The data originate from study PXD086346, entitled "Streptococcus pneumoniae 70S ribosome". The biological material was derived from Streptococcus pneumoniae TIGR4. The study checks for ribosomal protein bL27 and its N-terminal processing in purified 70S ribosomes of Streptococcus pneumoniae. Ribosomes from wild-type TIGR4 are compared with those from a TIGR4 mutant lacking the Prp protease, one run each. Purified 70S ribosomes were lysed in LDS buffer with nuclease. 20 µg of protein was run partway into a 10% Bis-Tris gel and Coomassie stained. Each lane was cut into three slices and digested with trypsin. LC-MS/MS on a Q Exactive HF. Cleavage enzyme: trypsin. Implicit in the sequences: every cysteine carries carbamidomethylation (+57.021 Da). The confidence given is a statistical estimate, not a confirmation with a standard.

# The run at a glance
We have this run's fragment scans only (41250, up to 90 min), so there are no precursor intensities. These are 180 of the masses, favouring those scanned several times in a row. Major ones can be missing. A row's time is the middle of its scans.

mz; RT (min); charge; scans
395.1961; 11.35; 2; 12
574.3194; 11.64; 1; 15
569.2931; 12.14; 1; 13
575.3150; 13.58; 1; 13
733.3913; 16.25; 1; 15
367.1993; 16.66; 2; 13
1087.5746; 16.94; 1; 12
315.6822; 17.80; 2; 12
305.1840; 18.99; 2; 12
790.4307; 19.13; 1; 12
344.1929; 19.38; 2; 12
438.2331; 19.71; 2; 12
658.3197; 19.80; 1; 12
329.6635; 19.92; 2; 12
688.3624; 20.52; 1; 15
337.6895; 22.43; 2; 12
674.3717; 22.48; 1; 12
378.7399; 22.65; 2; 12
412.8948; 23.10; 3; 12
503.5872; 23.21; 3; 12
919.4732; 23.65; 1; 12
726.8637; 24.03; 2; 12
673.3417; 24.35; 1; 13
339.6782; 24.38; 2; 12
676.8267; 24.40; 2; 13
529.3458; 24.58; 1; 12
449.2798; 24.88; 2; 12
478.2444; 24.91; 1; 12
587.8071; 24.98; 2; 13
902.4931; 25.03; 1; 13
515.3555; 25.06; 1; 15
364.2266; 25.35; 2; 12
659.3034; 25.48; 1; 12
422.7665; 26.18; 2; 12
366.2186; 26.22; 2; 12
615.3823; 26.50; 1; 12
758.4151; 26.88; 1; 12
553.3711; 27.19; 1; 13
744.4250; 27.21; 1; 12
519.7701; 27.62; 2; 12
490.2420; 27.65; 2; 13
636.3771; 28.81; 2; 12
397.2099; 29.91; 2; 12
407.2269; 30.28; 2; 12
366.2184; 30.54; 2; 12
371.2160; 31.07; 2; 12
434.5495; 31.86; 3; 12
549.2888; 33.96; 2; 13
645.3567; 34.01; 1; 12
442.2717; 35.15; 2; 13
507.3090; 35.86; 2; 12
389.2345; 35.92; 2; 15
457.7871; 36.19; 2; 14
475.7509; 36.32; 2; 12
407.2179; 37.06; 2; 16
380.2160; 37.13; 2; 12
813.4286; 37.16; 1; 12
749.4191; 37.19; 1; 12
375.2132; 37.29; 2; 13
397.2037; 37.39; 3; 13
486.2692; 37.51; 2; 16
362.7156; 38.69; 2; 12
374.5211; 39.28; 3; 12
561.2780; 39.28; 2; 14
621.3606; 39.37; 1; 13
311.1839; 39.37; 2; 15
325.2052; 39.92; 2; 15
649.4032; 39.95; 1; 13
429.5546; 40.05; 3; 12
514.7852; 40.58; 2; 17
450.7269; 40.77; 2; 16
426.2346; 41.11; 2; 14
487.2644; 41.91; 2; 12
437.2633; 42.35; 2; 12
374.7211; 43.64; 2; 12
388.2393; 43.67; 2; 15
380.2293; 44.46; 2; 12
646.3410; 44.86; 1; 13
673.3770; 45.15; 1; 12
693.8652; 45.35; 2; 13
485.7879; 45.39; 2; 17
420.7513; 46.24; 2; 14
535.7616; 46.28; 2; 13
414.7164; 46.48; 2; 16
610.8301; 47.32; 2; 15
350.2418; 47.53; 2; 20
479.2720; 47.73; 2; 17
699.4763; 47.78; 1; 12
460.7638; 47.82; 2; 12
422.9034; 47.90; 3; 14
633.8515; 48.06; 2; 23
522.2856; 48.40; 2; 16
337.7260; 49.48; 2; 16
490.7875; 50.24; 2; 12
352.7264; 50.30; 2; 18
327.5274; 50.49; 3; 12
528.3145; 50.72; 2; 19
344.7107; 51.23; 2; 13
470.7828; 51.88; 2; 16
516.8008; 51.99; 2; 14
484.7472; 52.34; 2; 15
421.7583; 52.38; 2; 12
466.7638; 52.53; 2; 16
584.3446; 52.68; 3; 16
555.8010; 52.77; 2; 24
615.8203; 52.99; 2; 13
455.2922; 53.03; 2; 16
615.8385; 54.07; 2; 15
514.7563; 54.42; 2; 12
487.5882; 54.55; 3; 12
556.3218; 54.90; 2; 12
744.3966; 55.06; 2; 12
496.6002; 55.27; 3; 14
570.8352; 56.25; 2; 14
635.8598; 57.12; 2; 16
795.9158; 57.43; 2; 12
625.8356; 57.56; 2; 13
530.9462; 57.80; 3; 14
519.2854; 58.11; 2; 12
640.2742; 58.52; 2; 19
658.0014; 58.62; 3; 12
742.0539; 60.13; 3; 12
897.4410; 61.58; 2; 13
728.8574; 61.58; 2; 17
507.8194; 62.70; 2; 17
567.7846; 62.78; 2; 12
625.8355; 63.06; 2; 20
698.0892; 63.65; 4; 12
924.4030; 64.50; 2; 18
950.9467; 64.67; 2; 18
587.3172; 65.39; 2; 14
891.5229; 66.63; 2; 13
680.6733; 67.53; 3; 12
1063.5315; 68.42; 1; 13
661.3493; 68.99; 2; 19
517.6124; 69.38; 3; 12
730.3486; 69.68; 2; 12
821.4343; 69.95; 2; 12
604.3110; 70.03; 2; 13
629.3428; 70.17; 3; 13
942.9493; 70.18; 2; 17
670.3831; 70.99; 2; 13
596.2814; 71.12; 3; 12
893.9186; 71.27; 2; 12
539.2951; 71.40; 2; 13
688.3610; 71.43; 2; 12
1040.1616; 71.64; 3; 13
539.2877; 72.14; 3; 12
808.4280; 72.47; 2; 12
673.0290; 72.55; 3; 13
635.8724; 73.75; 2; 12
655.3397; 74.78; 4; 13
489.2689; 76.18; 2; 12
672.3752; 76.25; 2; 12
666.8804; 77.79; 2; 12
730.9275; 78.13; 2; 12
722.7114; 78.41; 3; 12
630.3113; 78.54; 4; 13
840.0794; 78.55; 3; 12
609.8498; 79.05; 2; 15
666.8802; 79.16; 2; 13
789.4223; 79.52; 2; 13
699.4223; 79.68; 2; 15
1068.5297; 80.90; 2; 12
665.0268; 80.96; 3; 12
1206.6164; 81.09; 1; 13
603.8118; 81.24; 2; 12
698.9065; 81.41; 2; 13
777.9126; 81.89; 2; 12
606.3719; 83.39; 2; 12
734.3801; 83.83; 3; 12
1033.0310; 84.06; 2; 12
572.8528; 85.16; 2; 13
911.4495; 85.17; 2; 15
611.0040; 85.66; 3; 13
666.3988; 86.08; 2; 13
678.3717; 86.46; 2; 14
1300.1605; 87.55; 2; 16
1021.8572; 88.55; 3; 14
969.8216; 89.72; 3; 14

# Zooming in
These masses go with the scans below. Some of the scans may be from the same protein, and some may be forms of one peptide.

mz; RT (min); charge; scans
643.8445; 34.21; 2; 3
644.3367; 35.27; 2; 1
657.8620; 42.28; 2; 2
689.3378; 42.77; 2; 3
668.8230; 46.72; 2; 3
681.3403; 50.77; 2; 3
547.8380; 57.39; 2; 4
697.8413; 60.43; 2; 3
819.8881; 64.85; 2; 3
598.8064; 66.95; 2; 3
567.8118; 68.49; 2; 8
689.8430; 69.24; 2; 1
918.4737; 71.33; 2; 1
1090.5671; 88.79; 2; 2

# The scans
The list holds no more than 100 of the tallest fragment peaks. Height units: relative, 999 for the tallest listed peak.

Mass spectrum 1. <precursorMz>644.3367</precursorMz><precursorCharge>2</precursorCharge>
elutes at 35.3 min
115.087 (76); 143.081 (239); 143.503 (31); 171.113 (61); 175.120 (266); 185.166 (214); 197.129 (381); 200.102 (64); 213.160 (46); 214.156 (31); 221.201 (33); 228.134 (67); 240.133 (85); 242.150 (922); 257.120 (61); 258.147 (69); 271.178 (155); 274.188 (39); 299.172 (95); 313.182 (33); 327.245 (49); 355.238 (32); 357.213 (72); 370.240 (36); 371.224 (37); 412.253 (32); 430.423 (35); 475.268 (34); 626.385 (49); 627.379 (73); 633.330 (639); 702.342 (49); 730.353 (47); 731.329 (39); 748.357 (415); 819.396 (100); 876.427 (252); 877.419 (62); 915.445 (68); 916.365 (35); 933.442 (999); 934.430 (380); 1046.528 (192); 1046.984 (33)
Best match: AAVIGGAN(deam)GTSNVR
Match confidence: 99%
What each peak is: 175.120 -> y1; 274.188 -> y2; 475.268 -> y4; 633.330 -> y6; 748.357 -> y7; 819.396 -> y8; 876.427 -> y9; 933.442 -> y10; 1046.528 -> y11; 143.081 -> b2; 242.150 -> b3; 355.238 -> b4; 412.253 -> b5; 730.353 -> y7-H2O; 731.329 -> y7-NH3; 915.445 -> y10-H2O; 115.087 -> a2; 214.156 -> a3; 171.113 -> internal-AV; 185.166 -> internal-VI-CO; 213.160 -> internal-VI; 228.134 -> internal-IGG; 299.172 -> internal-IGGA

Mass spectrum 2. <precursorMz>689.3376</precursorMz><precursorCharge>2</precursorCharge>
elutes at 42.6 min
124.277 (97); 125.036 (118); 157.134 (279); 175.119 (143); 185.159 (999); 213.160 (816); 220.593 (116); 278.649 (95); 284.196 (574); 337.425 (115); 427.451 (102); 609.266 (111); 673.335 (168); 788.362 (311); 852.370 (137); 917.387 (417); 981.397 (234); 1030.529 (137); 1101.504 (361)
Best match: IVAIEDETGQM(ox)R
Match confidence: 90%
What each peak is: 175.119 -> y1; 981.397 -> y8; 213.160 -> b2; 284.196 -> b3

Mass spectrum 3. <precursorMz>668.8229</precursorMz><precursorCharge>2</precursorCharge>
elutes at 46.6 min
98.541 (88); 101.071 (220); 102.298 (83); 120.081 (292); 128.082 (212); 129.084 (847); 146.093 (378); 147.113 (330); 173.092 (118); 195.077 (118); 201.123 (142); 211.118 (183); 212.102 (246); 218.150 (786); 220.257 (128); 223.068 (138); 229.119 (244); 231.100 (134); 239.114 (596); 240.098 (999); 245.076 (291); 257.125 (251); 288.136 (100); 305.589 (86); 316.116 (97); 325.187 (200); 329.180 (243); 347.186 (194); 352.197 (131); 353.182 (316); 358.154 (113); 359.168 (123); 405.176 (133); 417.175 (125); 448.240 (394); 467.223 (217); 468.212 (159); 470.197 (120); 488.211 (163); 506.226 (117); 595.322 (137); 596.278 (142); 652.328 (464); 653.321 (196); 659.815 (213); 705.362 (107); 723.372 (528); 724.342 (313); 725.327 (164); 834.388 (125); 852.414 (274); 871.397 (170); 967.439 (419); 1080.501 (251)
Best match: QQLDEAGFTEAK
Match confidence: 99%
What each peak is: 147.113 -> y1; 218.150 -> y2; 347.186 -> y3; 448.240 -> y4; 652.328 -> y6; 723.372 -> y7; 852.414 -> y8; 967.439 -> y9; 257.125 -> b2; 201.123 -> y2-NH3; 329.180 -> y3-H2O; 705.362 -> y7-H2O; 834.388 -> y8-H2O; 239.114 -> b2-H2O; 240.098 -> b2-NH3; 352.197 -> b3-H2O; 353.182 -> b3-NH3; 467.223 -> b4-H2O; 468.212 -> b4-NH3; 596.278 -> b5-H2O; 871.397 -> b8-H2O; 101.071 -> a1; 659.815 -> precursor-H2O(2+); 229.119 -> internal-LD; 245.076 -> internal-DE; 316.116 -> internal-DEA; 405.176 -> internal-EAGF; 120.081 -> immonium F

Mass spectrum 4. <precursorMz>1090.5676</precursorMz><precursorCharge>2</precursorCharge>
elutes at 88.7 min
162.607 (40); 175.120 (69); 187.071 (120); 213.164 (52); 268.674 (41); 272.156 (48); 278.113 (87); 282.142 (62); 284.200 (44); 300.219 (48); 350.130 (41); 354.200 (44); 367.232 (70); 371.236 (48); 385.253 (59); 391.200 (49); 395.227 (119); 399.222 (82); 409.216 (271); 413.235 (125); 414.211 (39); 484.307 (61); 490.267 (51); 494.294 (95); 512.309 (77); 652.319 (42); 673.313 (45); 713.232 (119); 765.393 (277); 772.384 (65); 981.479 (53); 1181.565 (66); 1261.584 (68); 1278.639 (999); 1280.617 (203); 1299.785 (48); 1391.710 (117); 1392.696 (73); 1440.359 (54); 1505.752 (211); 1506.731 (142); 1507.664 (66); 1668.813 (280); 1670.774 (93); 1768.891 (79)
Best match: EGILVYNLPSLTDIQDYAR
Match confidence: 99%
What each peak is: 175.120 -> y1; 409.216 -> y3; 765.393 -> y6; 981.479 -> y8; 1181.565 -> y10; 1278.639 -> y11; 1391.710 -> y12; 1505.752 -> y13; 1668.813 -> y14; 187.071 -> b2; 413.235 -> b4; 512.309 -> b5; 1261.584 -> y11-NH3; 282.142 -> b3-H2O; 395.227 -> b4-H2O; 494.294 -> b5-H2O; 772.384 -> b7-NH3; 272.156 -> a3; 278.113 -> internal-YN; 391.200 -> internal-YNL; 399.222 -> internal-PSLT; 490.267 -> internal-LVYN

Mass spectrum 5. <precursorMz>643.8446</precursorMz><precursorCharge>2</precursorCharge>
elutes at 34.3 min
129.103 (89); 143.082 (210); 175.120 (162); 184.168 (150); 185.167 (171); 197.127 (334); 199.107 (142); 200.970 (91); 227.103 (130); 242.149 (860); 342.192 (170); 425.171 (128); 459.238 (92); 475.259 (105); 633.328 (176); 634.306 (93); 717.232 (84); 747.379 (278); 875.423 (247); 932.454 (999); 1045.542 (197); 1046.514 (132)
Compared with scan 1, the neutral mass is about 0.98 Da lighter. The peaks in common include that scan's b2, b3, y1, y4 and y6. Shifted by that mass: that scan's y7 to 747.379, y9 to 875.423, y10 to 932.454, y11 to 1045.542.
Best match: AAVIGGANGTSNVR
Match confidence: 99%
What each peak is: 175.120 -> y1; 475.259 -> y4; 633.328 -> y6; 747.379 -> y7; 875.423 -> y9; 932.454 -> y10; 1045.542 -> y11; 143.082 -> b2; 242.149 -> b3

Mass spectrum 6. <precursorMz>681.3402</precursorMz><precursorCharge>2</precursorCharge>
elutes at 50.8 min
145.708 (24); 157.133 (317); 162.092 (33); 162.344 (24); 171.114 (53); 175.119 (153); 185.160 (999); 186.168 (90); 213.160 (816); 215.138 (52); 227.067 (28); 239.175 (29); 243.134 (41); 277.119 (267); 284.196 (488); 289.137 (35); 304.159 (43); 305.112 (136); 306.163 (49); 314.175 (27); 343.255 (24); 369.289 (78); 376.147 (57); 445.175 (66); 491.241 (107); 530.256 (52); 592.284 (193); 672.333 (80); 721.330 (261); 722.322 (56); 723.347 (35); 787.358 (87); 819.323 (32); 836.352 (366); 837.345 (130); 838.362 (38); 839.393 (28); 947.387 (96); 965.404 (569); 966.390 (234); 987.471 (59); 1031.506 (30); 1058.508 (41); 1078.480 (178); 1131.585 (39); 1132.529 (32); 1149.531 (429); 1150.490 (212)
Against scan 2, this peptide measures about 15.99 Da lighter. Shared peaks include scan 2's b2, b3 and y1. Shifted by that mass: that scan's y8 to 965.404.
Best match: IVAIEDETGQMR
Match confidence: 99%
What each peak is: 175.119 -> y1; 306.163 -> y2; 491.241 -> y4; 592.284 -> y5; 721.330 -> y6; 836.352 -> y7; 965.404 -> y8; 1078.480 -> y9; 1149.531 -> y10; 213.160 -> b2; 284.196 -> b3; 289.137 -> y2-NH3; 819.323 -> y7-NH3; 947.387 -> y8-H2O; 672.333 -> precursor-H2O(2+); 171.114 -> internal-VA; 215.138 -> internal-IE-CO; 243.134 -> internal-IE

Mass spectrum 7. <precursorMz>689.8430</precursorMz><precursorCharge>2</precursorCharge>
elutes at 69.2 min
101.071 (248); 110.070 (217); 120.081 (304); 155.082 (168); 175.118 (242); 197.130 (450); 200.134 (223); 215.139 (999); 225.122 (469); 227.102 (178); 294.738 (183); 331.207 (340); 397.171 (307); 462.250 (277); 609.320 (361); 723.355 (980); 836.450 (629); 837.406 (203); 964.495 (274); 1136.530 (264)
Best match: ELGDQINFMGVR
Match confidence: 99%
What each peak is: 175.118 -> y1; 331.207 -> y3; 462.250 -> y4; 609.320 -> y5; 723.355 -> y6; 836.450 -> y7; 964.495 -> y8; 1136.530 -> y10; 225.122 -> b2-H2O; 397.171 -> b4-H2O; 215.139 -> a2; 101.071 -> immonium Q; 120.081 -> immonium F

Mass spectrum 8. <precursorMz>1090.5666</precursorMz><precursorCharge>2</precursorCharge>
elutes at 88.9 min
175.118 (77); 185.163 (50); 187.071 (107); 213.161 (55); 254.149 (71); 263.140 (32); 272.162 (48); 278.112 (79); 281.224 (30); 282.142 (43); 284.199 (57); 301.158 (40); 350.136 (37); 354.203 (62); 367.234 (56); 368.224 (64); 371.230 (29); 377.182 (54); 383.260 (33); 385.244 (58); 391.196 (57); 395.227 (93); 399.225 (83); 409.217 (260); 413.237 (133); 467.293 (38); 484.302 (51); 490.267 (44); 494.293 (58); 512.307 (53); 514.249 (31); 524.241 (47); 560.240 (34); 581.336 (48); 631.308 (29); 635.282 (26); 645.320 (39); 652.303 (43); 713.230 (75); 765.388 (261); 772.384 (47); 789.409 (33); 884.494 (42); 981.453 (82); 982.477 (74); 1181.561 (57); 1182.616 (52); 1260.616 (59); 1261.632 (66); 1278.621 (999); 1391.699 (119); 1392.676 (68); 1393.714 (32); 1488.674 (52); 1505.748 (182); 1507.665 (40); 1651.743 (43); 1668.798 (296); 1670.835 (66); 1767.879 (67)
Same precursor as scan 4 and at about the same time. Recurring here: that scan's y1, y3, y6, y10, y11, y12, y13 and y14.
Best match: EGILVYNLPSLTDIQDYAR
Match confidence: 99%
What each peak is: 175.118 -> y1; 409.217 -> y3; 524.241 -> y4; 652.303 -> y5; 765.388 -> y6; 981.453 -> y8; 1181.561 -> y10; 1278.621 -> y11; 1391.699 -> y12; 1505.748 -> y13; 1668.798 -> y14; 1767.879 -> y15; 187.071 -> b2; 413.237 -> b4; 512.307 -> b5; 789.409 -> b7; 635.282 -> y5-NH3; 1260.616 -> y11-H2O; 631.308 -> y11-NH3(2+); 282.142 -> b3-H2O; 395.227 -> b4-H2O; 494.293 -> b5-H2O; 772.384 -> b7-NH3; 884.494 -> b8-H2O; 1182.616 -> b11-NH3; 272.162 -> a3; 385.244 -> a4; 278.112 -> internal-YN; 377.182 -> internal-VYN; 383.260 -> internal-GILV; 391.196 -> internal-YNL; 514.249 -> internal-PSLTD

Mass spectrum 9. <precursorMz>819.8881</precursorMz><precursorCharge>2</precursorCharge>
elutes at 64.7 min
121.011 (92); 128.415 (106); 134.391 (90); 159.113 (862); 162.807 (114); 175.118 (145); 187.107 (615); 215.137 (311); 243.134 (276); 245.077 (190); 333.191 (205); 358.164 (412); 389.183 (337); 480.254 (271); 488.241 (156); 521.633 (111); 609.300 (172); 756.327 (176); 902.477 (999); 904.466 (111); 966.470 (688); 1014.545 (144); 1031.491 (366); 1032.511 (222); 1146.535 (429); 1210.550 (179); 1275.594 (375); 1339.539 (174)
Best match: SVIEDEPLM(ox)EFGTR
Match confidence: 99%
What each peak is: 175.118 -> y1; 333.191 -> y3; 480.254 -> y4; 609.300 -> y5; 756.327 -> y6; 966.470 -> y8; 1210.550 -> y10; 187.107 -> b2; 902.477 -> y8-CH4SO; 1146.535 -> y10-CH4SO; 159.113 -> a2

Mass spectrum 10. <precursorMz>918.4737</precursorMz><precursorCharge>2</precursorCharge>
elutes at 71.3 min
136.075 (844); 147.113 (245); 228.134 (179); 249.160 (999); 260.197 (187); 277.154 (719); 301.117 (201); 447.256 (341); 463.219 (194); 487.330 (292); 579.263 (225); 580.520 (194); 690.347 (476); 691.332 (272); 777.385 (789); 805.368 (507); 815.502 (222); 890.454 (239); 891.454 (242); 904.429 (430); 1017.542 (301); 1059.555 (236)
Best match: IYASNDLDENTILNLK
Match confidence: 90%
What each peak is: 147.113 -> y1; 260.197 -> y2; 487.330 -> y4; 815.502 -> y7; 1059.555 -> y9; 277.154 -> b2; 777.385 -> b7; 249.160 -> a2; 228.134 -> internal-LN; 136.075 -> immonium Y

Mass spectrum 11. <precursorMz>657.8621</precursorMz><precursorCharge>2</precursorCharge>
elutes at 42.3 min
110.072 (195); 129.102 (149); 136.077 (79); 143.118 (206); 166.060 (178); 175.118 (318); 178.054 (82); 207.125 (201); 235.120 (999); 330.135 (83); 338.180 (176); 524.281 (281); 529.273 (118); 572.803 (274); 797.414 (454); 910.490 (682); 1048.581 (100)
Best match: no confident match

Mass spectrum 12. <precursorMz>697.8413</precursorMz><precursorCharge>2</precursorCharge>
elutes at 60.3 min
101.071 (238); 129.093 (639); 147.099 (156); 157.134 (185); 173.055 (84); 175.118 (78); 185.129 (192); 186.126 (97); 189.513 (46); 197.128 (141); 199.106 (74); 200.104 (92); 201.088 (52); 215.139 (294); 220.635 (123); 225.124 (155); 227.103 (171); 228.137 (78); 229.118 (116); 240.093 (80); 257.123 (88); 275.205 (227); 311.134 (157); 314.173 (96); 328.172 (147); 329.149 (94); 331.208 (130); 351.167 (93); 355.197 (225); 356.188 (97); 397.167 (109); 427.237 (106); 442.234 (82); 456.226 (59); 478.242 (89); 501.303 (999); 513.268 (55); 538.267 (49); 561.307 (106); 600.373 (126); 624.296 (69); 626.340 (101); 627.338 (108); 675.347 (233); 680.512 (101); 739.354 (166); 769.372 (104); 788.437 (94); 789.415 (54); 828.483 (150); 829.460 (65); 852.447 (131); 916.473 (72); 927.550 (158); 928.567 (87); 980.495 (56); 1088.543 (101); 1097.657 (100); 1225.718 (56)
Compared with scan 7, the neutral mass is about 16.00 Da heavier. Shared peaks include scan 7's y1 and y3. Shifted by that mass: scan 7's y4 to 478.242, y6 to 739.354, y7 to 852.447, y8 to 980.495.
Best match: ELGDQINFM(ox)GVR
Match confidence: 90%
What each peak is: 175.118 -> y1; 331.208 -> y3; 478.242 -> y4; 739.354 -> y6; 852.447 -> y7; 980.495 -> y8; 788.437 -> y7-CH4SO; 1088.543 -> y10-CH4SO; 225.124 -> b2-H2O; 397.167 -> b4-H2O; 215.139 -> a2; 101.071 -> immonium Q
Likely interfering peptide: LAEQAQQVQAVVEVVPEKK, charge 3, m/z 698.39; its peaks: 185.129 -> b2; 275.205 -> y2; 314.173 -> b3; 501.303 -> y4; 513.268 -> b5; 600.373 -> y5; 828.483 -> y7; 927.550 -> y8; 1097.657 -> y10; 1225.718 -> y11

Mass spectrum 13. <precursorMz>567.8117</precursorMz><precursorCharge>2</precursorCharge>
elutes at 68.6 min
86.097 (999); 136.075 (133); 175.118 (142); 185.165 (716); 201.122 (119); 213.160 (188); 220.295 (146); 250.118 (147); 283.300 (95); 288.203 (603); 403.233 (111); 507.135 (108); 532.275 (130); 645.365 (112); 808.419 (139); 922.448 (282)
Best match: IVNYLEDLR
Match confidence: 99%
What each peak is: 175.118 -> y1; 288.203 -> y2; 403.233 -> y3; 532.275 -> y4; 645.365 -> y5; 808.419 -> y6; 922.448 -> y7; 213.160 -> b2; 185.165 -> a2; 86.097 -> immonium L/I; 136.075 -> immonium Y

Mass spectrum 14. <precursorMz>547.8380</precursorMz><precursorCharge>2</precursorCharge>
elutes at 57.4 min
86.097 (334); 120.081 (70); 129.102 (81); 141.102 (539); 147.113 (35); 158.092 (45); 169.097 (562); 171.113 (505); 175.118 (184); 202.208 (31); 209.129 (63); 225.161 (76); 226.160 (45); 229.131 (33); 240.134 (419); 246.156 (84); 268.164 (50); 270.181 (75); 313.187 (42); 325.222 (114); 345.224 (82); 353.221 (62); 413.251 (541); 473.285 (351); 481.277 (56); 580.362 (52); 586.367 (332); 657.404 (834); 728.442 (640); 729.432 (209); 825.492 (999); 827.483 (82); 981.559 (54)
Best match: IGVPAAIQVAR
Match confidence: 99%
What each peak is: 175.118 -> y1; 246.156 -> y2; 345.224 -> y3; 473.285 -> y4; 586.367 -> y5; 657.404 -> y6; 728.442 -> y7; 825.492 -> y8; 413.251 -> y8(2+); 171.113 -> b2; 270.181 -> b3; 158.092 -> y1-NH3; 229.131 -> y2-NH3; 141.102 -> internal-PA-CO; 169.097 -> internal-PA; 240.134 -> internal-PAA; 268.164 -> internal-VPA; 313.187 -> internal-AIQ; 353.221 -> internal-PAAI; 481.277 -> internal-PAAIQ; 86.097 -> immonium L/I

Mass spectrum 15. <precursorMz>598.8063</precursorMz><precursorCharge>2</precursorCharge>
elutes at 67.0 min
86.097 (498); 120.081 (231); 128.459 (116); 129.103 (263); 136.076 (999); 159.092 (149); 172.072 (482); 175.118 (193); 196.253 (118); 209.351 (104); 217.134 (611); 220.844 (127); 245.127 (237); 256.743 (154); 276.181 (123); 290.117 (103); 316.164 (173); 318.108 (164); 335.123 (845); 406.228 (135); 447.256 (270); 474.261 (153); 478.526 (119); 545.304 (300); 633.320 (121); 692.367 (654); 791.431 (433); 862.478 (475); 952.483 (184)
Best match: NGYAVFAGLER
Match confidence: 99%
What each peak is: 175.118 -> y1; 474.261 -> y4; 545.304 -> y5; 692.367 -> y6; 791.431 -> y7; 862.478 -> y8; 172.072 -> b2; 318.108 -> b3-NH3; 86.097 -> immonium L/I; 120.081 -> immonium F; 136.076 -> immonium Y

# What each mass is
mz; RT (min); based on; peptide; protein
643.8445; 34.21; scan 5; AAVIGGANGTSNVR; Nicotinate phosphoribosyltransferase (A0A0H2UQS6)
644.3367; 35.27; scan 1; AAVIGGAN(deam)GTSNVR; Nicotinate phosphoribosyltransferase (A0A0H2UQS6)
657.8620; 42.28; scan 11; unknown; -
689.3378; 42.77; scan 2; IVAIEDETGQM(ox)R; Nicotinate phosphoribosyltransferase (A0A0H2UQS6)
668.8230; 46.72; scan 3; QQLDEAGFTEAK; Nicotinate phosphoribosyltransferase (A0A0H2UQS6)
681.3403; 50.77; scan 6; IVAIEDETGQMR; Nicotinate phosphoribosyltransferase (A0A0H2UQS6)
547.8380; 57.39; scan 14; IGVPAAIQVAR; Nicotinate phosphoribosyltransferase (A0A0H2UQS6)
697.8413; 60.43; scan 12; ELGDQINFM(ox)GVR; Nicotinate phosphoribosyltransferase (A0A0H2UQS6)
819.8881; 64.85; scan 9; SVIEDEPLM(ox)EFGTR; Nicotinate phosphoribosyltransferase (A0A0H2UQS6)
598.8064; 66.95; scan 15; NGYAVFAGLER; Nicotinate phosphoribosyltransferase (A0A0H2UQS6)
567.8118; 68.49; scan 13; IVNYLEDLR; Nicotinate phosphoribosyltransferase (A0A0H2UQS6)
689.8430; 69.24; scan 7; ELGDQINFMGVR; Nicotinate phosphoribosyltransferase (A0A0H2UQS6)
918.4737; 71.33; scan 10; IYASNDLDENTILNLK; Nicotinate phosphoribosyltransferase (A0A0H2UQS6)
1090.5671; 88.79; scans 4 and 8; EGILVYNLPSLTDIQDYAR; Nicotinate phosphoribosyltransferase (A0A0H2UQS6)

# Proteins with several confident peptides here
- Scans 1, 2, 3, 4, 5, 6, 7, 8, 9, 10, 12, 13, 14 and 15: 10 peptides of Nicotinate phosphoribosyltransferase (SP_1421, A0A0H2UQS6). These scans cover residues 45-64, 146-159, 173-186, 236-258, 273-300, 330-341 and 419-437 of its 486 residues.